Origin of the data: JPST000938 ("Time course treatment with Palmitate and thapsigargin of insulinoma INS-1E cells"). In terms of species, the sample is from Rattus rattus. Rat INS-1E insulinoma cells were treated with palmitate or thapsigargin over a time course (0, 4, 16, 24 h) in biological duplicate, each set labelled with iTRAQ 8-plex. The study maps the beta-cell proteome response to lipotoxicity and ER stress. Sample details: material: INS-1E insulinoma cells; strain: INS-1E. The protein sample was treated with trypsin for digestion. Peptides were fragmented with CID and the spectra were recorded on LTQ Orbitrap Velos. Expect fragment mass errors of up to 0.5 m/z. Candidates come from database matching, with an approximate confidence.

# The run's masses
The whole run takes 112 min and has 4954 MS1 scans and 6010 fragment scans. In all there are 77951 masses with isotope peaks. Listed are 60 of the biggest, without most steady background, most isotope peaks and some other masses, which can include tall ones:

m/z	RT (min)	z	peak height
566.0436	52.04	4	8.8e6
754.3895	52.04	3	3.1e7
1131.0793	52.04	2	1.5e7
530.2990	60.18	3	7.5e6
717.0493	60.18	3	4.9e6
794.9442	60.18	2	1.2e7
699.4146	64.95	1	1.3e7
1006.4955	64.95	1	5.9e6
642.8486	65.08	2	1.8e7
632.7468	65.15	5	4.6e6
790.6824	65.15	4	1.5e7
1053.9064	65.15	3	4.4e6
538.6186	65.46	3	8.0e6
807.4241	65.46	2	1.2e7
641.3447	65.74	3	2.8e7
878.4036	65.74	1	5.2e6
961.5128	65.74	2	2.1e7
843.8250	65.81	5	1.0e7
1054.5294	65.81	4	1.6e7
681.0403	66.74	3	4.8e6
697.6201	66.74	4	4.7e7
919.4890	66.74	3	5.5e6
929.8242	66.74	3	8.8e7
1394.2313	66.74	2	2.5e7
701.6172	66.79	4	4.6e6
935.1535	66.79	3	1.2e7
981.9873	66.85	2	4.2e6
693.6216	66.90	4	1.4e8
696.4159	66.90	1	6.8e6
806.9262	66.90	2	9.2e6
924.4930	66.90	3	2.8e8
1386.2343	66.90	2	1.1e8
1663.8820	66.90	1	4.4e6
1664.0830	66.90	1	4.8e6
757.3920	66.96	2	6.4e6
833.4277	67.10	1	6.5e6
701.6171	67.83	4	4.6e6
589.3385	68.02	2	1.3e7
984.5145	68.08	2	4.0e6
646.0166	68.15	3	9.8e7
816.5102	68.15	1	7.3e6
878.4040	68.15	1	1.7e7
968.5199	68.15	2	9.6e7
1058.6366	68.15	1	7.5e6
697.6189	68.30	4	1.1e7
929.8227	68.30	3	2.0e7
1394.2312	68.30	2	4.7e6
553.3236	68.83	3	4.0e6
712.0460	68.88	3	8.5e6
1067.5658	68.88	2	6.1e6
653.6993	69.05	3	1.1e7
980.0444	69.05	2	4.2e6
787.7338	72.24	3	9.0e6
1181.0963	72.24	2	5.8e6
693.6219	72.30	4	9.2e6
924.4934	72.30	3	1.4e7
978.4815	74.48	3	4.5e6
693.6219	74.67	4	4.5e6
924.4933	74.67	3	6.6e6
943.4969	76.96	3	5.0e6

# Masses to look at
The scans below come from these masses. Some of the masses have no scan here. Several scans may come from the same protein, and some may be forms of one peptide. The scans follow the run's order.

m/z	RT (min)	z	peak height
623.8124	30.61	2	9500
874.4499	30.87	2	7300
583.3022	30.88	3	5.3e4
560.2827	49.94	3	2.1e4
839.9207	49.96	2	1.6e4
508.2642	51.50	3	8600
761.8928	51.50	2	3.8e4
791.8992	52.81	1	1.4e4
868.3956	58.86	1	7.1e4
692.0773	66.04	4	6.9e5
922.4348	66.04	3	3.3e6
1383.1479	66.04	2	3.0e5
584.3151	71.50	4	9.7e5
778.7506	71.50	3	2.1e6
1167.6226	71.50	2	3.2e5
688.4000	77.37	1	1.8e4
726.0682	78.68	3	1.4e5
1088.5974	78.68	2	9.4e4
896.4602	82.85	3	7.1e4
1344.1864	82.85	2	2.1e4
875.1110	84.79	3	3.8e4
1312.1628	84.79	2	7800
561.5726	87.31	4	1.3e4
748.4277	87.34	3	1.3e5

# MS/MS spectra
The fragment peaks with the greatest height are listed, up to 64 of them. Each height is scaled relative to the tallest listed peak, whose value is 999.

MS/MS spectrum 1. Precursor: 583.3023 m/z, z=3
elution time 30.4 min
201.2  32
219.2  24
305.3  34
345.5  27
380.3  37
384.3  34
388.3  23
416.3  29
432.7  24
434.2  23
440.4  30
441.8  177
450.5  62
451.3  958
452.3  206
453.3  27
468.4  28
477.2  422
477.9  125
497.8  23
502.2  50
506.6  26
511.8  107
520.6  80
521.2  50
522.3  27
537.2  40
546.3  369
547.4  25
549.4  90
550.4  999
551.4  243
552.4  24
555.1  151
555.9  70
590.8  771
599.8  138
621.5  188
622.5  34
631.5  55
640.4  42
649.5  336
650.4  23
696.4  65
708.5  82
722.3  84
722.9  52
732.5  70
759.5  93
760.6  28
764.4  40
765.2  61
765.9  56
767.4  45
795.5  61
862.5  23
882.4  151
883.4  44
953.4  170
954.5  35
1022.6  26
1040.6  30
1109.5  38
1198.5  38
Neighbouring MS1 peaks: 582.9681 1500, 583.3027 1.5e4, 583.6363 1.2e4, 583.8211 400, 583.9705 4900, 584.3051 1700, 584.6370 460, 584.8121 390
Peptide candidates:
- (itraq8)-M(ox)DEADASSAVK(itraq8) [99%]
Peaks accounted for:
432.7,b5-H2O²⁺
441.8,b5²⁺
451.3,y1
477.2,b6²⁺
511.8,b7-H2O²⁺
520.6,b7²⁺
549.4,b2-H2O
550.4,y2
551.4,y2+i
555.1,b8-H2O²⁺
590.8,b9-H2O²⁺ or y9²⁺
599.8,b9²⁺
621.5,y3
622.5,y3+i
696.4,b3
708.5,y4
767.4,b4
795.5,y5
882.4,b5
883.4,b5+i
953.4,b6
954.5,b6+i
1040.6,b7
1198.5,b9

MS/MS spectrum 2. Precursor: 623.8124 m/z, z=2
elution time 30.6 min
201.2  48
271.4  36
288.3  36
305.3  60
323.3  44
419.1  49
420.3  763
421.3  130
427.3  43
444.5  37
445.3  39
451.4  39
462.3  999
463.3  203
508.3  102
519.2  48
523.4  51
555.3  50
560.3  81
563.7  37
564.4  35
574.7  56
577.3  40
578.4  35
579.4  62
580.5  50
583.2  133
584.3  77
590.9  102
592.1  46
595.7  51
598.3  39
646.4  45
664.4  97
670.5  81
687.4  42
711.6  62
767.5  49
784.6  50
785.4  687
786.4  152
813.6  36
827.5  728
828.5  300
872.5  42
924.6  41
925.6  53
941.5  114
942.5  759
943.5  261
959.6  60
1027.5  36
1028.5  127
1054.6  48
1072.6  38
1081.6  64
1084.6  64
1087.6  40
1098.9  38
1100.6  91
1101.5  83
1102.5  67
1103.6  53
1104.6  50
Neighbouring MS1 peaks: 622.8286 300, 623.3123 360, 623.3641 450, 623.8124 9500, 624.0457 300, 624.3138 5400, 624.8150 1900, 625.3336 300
Peptide candidates:
- (itraq8)-DYSDSSLR [99%]
Peaks accounted for:
288.3,y2
420.3,b1
421.3,b1+i
445.3,y4-NH3
462.3,y4
463.3,y4+i
555.3,a2
560.3,y5-NH3
577.3,y5
583.2,b2
646.4,y6-H2O
664.4,y6
670.5,b3
767.5,b4-H2O
785.4,b4
786.4,b4+i
827.5,y7
828.5,y7+i
872.5,b5
941.5,b6-H2O
959.6,b6
1054.6,b7-H2O
1072.6,b7

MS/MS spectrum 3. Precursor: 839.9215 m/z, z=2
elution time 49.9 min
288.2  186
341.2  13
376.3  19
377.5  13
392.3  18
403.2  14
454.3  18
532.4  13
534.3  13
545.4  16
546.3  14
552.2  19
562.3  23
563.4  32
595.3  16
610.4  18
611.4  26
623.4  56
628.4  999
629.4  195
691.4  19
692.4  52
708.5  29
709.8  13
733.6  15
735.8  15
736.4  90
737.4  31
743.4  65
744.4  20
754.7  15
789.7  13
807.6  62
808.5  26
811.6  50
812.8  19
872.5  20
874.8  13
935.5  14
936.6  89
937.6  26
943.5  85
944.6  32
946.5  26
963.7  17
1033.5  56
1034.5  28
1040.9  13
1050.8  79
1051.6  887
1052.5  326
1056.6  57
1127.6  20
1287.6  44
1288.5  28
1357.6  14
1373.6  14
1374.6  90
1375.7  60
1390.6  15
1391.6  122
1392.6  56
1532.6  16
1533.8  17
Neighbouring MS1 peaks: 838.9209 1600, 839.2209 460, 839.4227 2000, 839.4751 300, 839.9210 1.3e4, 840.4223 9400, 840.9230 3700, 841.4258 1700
Peptide candidates:
- (itraq8)-SC(cam)ALAEDPQDLR [99%]
Peaks accounted for:
288.2,y2
403.2,y3
611.4,y5-NH3
623.4,b3
628.4,y5
629.4,y5+i
708.5,a4
736.4,b4
737.4,b4+i
743.4,y6
744.4,y6+i
807.6,b5
808.5,b5+i
872.5,y7
936.6,b6
937.6,b6+i
943.5,y8
944.6,y8+i
1033.5,b7-H2O
1034.5,b7-H2O+i
1051.6,b7
1052.5,b7+i
1056.6,y9
1127.6,y10
1287.6,y11
1288.5,y11+i
1374.6,b10-NH3
1375.7,b10-NH3+i
1391.6,b10
1392.6,b10+i

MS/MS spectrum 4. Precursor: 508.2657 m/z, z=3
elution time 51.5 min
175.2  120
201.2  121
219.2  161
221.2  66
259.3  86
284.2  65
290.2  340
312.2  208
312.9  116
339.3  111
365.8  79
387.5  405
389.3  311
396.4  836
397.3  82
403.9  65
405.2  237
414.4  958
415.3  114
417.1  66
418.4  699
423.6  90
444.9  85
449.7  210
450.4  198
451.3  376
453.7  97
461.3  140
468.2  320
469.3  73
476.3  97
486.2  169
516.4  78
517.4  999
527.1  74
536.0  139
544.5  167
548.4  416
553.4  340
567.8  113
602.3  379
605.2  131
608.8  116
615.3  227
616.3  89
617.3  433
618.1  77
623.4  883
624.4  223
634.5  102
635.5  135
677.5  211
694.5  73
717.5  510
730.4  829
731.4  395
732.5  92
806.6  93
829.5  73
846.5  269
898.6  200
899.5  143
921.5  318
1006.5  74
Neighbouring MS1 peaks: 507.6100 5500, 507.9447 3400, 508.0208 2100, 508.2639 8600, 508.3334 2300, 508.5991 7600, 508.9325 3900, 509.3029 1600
Peptide candidates:
- (itraq8)-LVC(cam)EDVNVDR [99%]
Peaks accounted for:
175.2,y1
290.2,y2
389.3,y3
403.9,b4²⁺
418.4,b1
423.6,y7²⁺
461.3,b5²⁺
517.4,b2
544.5,y9-H2O²⁺
553.4,y9²⁺
567.8,b7²⁺
602.3,y5
617.3,b8²⁺
677.5,b3
717.5,y6
806.6,b4
829.5,y7-NH3
846.5,y7
921.5,b5
1006.5,y8

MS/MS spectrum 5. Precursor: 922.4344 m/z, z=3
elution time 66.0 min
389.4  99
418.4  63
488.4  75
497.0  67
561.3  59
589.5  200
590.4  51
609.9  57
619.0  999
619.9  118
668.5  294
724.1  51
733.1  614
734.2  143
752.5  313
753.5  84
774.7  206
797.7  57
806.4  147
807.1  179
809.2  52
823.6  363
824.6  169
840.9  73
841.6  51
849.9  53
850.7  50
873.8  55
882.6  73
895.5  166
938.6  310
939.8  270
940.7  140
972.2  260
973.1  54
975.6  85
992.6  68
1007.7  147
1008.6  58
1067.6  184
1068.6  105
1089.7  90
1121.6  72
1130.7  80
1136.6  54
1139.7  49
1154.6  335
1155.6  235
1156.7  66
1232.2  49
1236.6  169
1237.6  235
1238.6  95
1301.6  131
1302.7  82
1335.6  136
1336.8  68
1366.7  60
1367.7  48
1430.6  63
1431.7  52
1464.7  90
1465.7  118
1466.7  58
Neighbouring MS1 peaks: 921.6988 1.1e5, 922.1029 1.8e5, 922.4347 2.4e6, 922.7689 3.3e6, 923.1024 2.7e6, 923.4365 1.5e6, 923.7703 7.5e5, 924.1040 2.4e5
Peptide candidates:
- (itraq8)-IRC(cam)EEEDVEM(ox)SEDAYTVLTR [99%]
Peaks accounted for:
389.4,y3
418.4,b1
488.4,y4
497.0,b5²⁺
561.3,b6²⁺
589.5,y5
590.4,y5+i
619.0,b7²⁺
668.5,b8²⁺
733.1,b9²⁺
752.5,y6
753.5,y6+i
806.4,b10²⁺
823.6,y7
824.6,y7+i
840.9,b11-H2O²⁺
849.9,b11²⁺
938.6,y8
972.2,b13²⁺
992.6,b5
1007.7,b14²⁺ or y17-H2O²⁺
1067.6,y9
1068.6,y9+i
1121.6,b6
1130.7,b16-H2O²⁺
1136.6,y10-H2O
1139.7,b16²⁺
1154.6,y10
1155.6,y10+i
1236.6,b7
1301.6,y11
1302.7,y11+i
1335.6,b8
1336.8,b8+i
1430.6,y12
1431.7,y12+i
1464.7,b9

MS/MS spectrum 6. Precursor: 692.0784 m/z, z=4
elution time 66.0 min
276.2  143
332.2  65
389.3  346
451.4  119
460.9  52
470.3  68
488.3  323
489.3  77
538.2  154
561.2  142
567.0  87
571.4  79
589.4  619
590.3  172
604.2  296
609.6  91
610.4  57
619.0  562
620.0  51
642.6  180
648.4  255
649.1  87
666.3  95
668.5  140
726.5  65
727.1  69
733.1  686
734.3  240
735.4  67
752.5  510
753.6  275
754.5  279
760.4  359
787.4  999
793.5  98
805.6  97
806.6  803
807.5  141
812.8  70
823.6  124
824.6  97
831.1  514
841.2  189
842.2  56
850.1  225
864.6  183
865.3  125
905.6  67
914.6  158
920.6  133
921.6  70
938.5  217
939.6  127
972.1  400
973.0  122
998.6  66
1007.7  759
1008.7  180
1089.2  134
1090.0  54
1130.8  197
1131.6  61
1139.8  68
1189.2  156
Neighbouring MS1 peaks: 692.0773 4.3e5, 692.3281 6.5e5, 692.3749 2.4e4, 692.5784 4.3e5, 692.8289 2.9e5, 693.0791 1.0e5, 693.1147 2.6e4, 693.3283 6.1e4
Same neutral mass as scan 5, at another charge and at about the same time. Shared peaks include scan 5's b11²⁺, b13²⁺, b16²⁺, y3, y4, y5, y6 and y8.
Peptide candidates:
- (itraq8)-IRC(cam)EEEDVEM(ox)SEDAYTVLTR [99%]
Peaks accounted for:
276.2,y2
389.3,y3
488.3,y4
489.3,y4+i
561.2,b6²⁺
571.4,y5-H2O
589.4,y5
590.3,y5+i
619.0,b7²⁺
668.5,b8²⁺
733.1,b9²⁺
752.5,y6
753.6,y6+i
806.6,b10²⁺
841.2,b11-H2O²⁺
850.1,b11²⁺
905.6,b12-H2O²⁺
914.6,b12²⁺
920.6,y8-H2O
921.6,y8-H2O+i
938.5,y8
939.6,y8+i
972.1,b13²⁺
998.6,b14-H2O²⁺
1007.7,b14²⁺
1089.2,b15²⁺
1130.8,b16-H2O²⁺
1139.8,b16²⁺
1189.2,b17²⁺

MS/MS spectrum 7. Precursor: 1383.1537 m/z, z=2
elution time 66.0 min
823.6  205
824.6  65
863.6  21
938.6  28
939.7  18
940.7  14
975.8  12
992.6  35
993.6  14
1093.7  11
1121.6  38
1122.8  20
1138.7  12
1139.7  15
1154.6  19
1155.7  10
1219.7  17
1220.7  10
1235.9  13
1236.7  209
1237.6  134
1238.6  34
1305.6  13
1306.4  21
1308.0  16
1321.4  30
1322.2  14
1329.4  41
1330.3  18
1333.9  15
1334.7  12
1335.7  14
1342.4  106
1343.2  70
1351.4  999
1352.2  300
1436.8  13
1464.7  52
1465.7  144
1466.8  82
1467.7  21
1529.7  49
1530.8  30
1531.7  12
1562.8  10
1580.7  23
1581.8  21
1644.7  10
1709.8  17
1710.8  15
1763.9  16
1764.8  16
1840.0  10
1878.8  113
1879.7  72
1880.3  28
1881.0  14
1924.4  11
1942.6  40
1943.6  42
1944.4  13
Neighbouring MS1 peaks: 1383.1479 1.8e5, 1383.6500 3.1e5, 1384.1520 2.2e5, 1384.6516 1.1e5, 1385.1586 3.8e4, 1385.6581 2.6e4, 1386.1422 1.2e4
The same neutral mass as scan 5, at another charge and at about the same time. Recurring here: that scan's b5, b6, b7, b9, y7 and y8.
Peptide candidates:
- (itraq8)-IRC(cam)EEEDVEM(ox)SEDAYTVLTR [99%]
Peaks accounted for:
823.6,y7
824.6,y7+i
863.6,b4
938.6,y8
939.7,y8+i
992.6,b5
993.6,b5+i
1121.6,b6
1122.8,b6+i
1236.7,b7
1237.6,b7+i
1464.7,b9
1529.7,y13
1530.8,y13+i

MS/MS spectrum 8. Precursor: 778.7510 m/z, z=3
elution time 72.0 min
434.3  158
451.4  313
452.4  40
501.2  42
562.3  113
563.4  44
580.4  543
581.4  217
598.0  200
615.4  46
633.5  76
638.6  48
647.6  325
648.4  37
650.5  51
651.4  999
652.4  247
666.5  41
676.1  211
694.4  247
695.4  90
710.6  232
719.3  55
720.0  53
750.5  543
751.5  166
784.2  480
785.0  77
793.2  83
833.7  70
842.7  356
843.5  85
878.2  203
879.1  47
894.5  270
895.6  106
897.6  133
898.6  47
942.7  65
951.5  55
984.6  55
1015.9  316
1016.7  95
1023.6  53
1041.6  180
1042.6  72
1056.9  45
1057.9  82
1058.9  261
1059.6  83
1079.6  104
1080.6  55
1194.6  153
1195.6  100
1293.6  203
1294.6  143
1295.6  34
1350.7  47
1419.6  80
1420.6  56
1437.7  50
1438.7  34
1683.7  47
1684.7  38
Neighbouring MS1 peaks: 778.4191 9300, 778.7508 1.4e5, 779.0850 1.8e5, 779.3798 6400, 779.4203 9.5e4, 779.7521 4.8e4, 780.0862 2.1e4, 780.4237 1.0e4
Peptide candidates:
- (itraq8)-EFLAEGQDVGSFVAEK(itraq8) [99%]
Peaks accounted for:
434.3,b1
451.4,y1
452.4,y1+i
580.4,y2
598.0,b8²⁺
633.5,y3-H2O
638.6,b9-H2O²⁺
647.6,b9²⁺
651.4,y3
652.4,y3+i
666.5,a3
676.1,b10²⁺
694.4,b3
695.4,b3+i
710.6,b11-H2O²⁺
750.5,y4
751.5,y4+i
784.2,b12-H2O²⁺
793.2,b12²⁺
842.7,b13²⁺
878.2,b14²⁺
894.5,b5
895.6,b5+i
897.6,y5
898.6,y5+i
951.5,b6
984.6,y6
1023.6,y7-H2O
1041.6,y7
1042.6,y7+i
1079.6,b7
1080.6,b7+i
1194.6,b8
1195.6,b8+i
1293.6,b9
1294.6,b9+i
1350.7,b10
1437.7,b11
1438.7,b11+i

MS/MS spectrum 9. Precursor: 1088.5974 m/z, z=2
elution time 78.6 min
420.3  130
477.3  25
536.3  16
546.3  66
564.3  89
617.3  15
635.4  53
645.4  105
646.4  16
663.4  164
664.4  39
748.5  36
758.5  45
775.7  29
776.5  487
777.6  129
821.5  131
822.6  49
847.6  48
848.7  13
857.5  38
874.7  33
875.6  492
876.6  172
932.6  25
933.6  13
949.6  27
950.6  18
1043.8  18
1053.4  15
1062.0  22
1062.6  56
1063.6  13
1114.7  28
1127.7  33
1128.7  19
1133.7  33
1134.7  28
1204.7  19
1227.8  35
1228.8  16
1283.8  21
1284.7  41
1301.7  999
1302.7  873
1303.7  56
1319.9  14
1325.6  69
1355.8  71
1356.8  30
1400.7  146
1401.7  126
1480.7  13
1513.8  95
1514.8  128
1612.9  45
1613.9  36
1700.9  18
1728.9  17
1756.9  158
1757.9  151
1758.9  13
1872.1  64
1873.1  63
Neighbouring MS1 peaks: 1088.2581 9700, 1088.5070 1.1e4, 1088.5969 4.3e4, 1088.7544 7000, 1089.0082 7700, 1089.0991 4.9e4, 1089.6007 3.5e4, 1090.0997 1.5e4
Peptide candidates:
- (itraq8)-DGSVLVPAALQPYLGTDR [99%]
Peaks accounted for:
420.3,b1
477.3,b2
536.3,a3
546.3,b3-H2O
564.3,b3
635.4,a4
645.4,b4-H2O
646.4,b4-H2O+i
663.4,b4
664.4,b4+i
758.5,b5-H2O
776.5,b5
777.6,b5+i
821.5,y7
822.6,y7+i
847.6,a6
857.5,b6-H2O
875.6,b6
876.6,b6+i
932.6,y8-NH3
933.6,y8-NH3+i
949.6,y8
950.6,y8+i
1062.6,y9
1063.6,y9+i
1114.7,b9
1133.7,y10
1134.7,y10+i
1227.8,b10
1228.8,b10+i
1283.8,y12-H2O
1284.7,y12-NH3
1301.7,y12
1302.7,y12+i
1355.8,b11
1356.8,b11+i
1400.7,y13
1401.7,y13+i
1513.8,y14
1612.9,y15
1613.9,y15+i
1756.9,y17
1757.9,y17+i

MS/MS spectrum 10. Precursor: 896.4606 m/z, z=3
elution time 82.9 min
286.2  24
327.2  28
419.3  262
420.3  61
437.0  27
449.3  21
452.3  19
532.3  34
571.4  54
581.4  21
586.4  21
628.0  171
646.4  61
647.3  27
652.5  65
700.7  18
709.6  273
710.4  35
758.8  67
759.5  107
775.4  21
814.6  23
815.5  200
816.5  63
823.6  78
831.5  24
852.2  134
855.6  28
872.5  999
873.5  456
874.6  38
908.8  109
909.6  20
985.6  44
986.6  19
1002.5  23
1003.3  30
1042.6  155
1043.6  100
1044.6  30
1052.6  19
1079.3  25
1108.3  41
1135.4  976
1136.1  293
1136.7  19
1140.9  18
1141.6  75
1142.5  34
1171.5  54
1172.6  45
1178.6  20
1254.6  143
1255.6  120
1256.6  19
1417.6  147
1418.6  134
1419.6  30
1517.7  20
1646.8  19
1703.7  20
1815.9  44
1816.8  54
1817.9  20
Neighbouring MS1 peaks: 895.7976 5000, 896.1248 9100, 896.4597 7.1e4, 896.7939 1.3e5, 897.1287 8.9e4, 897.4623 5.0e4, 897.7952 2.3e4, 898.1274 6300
Peptide candidates:
- (itraq8)-FEAYPNDLYVEGLPENIPFR [99%]
Peaks accounted for:
419.3,y3
420.3,y3+i
452.3,b1
532.3,y4
581.4,b2
586.4,y10²⁺
628.0,b8²⁺
646.4,y5
647.3,y5+i
652.5,b3
709.6,b9²⁺
775.4,y6
814.6,b11-H2O²⁺
815.5,b4
816.5,b4+i
823.6,b11²⁺
831.5,y14²⁺
852.2,b12²⁺
855.6,y7-NH3
872.5,y7
873.5,y7+i
908.8,b13²⁺
985.6,y8
986.6,y8+i
1042.6,y9
1043.6,y9+i
1135.4,b17²⁺
1141.6,b7
1142.5,b7+i
1171.5,y10
1172.6,y10+i
1254.6,b8
1255.6,b8+i
1417.6,b9
1418.6,b9+i
1815.9,b13
1816.8,b13+i

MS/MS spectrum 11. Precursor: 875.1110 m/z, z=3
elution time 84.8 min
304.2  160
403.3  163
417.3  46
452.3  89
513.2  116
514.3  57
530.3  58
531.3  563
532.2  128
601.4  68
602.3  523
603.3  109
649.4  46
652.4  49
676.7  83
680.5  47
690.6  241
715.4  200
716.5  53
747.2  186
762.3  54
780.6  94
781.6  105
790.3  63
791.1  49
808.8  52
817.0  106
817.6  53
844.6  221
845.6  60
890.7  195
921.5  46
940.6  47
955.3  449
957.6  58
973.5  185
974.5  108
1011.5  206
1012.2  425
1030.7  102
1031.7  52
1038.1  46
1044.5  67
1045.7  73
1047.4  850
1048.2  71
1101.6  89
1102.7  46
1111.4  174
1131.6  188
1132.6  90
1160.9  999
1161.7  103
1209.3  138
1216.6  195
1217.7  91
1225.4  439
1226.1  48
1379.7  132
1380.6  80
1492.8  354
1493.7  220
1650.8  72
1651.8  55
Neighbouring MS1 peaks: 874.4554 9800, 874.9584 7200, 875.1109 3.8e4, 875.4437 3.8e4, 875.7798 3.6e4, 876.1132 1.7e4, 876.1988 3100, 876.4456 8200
Peptide candidates:
- (itraq8)-FSLQSYADYISAEELAQVER [99%]
Peaks accounted for:
304.2,y2
403.3,y3
452.3,b1
513.2,y4-H2O
531.3,y4
532.2,y4+i
602.3,y5
603.3,y5+i
652.4,b3
690.6,b9²⁺
715.4,y6
716.5,y6+i
747.2,b10²⁺
780.6,b4
781.6,b11-H2O²⁺
790.3,b11²⁺
817.0,b12-H2O²⁺
844.6,y7
845.6,y7+i
890.7,b13²⁺
955.3,b14²⁺
973.5,y8
974.5,y8+i
1011.5,b15²⁺
1030.7,b6
1031.7,b6+i
1038.1,b16-H2O²⁺
1044.5,y9
1047.4,b16²⁺
1101.6,b7
1102.7,b7+i
1111.4,b17²⁺
1131.6,y10
1132.6,y10+i
1160.9,b18²⁺
1216.6,b8
1217.7,b8+i
1225.4,b19²⁺
1379.7,b9
1380.6,b9+i
1492.8,b10
1493.7,b10+i
1650.8,b12
1651.8,b12+i

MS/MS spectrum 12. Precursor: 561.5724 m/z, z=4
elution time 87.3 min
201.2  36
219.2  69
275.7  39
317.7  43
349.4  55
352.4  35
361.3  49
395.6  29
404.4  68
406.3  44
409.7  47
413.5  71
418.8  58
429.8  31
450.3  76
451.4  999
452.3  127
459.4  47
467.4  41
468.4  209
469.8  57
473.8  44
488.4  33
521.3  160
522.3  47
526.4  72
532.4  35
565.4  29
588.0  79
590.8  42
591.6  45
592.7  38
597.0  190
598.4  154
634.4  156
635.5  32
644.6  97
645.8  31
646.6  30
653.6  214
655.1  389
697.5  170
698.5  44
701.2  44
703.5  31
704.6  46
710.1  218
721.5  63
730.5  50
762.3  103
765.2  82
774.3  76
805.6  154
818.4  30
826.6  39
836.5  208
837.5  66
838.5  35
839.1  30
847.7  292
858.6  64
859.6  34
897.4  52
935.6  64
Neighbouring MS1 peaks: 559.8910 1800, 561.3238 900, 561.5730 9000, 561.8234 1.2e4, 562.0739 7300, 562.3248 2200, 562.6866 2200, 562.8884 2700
Peptide candidates:
- (itraq8)-TDLSDVQELLQFVK(itraq8) [99%]
Peaks accounted for:
406.3,b1
451.4,y1
452.3,y1+i
468.4,b6²⁺
521.3,b2
522.3,b2+i
597.0,b8²⁺
634.4,b3
635.5,b3+i
644.6,b9-H2O²⁺
653.6,b9²⁺
655.1,y8²⁺
697.5,y3
698.5,y3+i
704.6,y9²⁺
710.1,b10²⁺
721.5,b4
762.3,y10²⁺
765.2,b11-H2O²⁺
805.6,y11²⁺
818.4,b5-H2O
836.5,b5
837.5,b5+i
847.7,b12²⁺
935.6,b6

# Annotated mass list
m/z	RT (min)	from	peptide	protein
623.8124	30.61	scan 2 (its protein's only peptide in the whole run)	(itraq8)-DYSDSSLR	Tnks1bp1 (rests on one peptide)
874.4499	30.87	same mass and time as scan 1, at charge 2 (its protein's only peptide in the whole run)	(itraq8)-M(ox)DEADASSAVK(itraq8)	Tardbp (rests on one peptide)
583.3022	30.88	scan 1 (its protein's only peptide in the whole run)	(itraq8)-M(ox)DEADASSAVK(itraq8)	Tardbp (rests on one peptide)
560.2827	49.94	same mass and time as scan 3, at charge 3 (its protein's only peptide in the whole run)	(itraq8)-SC(cam)ALAEDPQDLR	Ccar1 (rests on one peptide)
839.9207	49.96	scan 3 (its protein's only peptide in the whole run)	(itraq8)-SC(cam)ALAEDPQDLR	Ccar1 (rests on one peptide)
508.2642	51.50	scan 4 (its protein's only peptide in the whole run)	(itraq8)-LVC(cam)EDVNVDR	Rap1gap (rests on one peptide)
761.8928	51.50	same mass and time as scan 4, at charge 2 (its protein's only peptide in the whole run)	(itraq8)-LVC(cam)EDVNVDR	Rap1gap (rests on one peptide)
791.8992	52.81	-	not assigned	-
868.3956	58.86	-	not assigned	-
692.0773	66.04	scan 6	(itraq8)-IRC(cam)EEEDVEM(ox)SEDAYTVLTR	Ruvbl2
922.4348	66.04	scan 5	(itraq8)-IRC(cam)EEEDVEM(ox)SEDAYTVLTR	Ruvbl2
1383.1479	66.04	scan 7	(itraq8)-IRC(cam)EEEDVEM(ox)SEDAYTVLTR	Ruvbl2
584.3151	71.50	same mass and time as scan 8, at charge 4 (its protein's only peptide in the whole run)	(itraq8)-EFLAEGQDVGSFVAEK(itraq8)	Eif4g1 (rests on one peptide)
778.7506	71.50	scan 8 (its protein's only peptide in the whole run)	(itraq8)-EFLAEGQDVGSFVAEK(itraq8)	Eif4g1 (rests on one peptide)
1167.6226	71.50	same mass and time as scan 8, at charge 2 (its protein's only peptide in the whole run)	(itraq8)-EFLAEGQDVGSFVAEK(itraq8)	Eif4g1 (rests on one peptide)
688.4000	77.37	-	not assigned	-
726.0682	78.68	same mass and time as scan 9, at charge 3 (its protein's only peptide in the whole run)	(itraq8)-DGSVLVPAALQPYLGTDR	Sars2 (rests on one peptide)
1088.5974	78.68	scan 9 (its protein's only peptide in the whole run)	(itraq8)-DGSVLVPAALQPYLGTDR	Sars2 (rests on one peptide)
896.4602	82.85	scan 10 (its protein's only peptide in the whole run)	(itraq8)-FEAYPNDLYVEGLPENIPFR	Gtf2i (rests on one peptide)
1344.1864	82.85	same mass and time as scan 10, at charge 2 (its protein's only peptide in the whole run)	(itraq8)-FEAYPNDLYVEGLPENIPFR	Gtf2i (rests on one peptide)
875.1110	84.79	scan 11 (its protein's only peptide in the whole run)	(itraq8)-FSLQSYADYISAEELAQVER	Rnf123 (rests on one peptide)
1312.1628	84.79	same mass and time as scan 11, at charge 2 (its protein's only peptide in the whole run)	(itraq8)-FSLQSYADYISAEELAQVER	Rnf123 (rests on one peptide)
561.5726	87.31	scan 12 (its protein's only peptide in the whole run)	(itraq8)-TDLSDVQELLQFVK(itraq8)	Poglut1 (rests on one peptide)
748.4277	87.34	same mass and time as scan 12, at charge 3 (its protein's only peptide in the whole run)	(itraq8)-TDLSDVQELLQFVK(itraq8)	Poglut1 (rests on one peptide)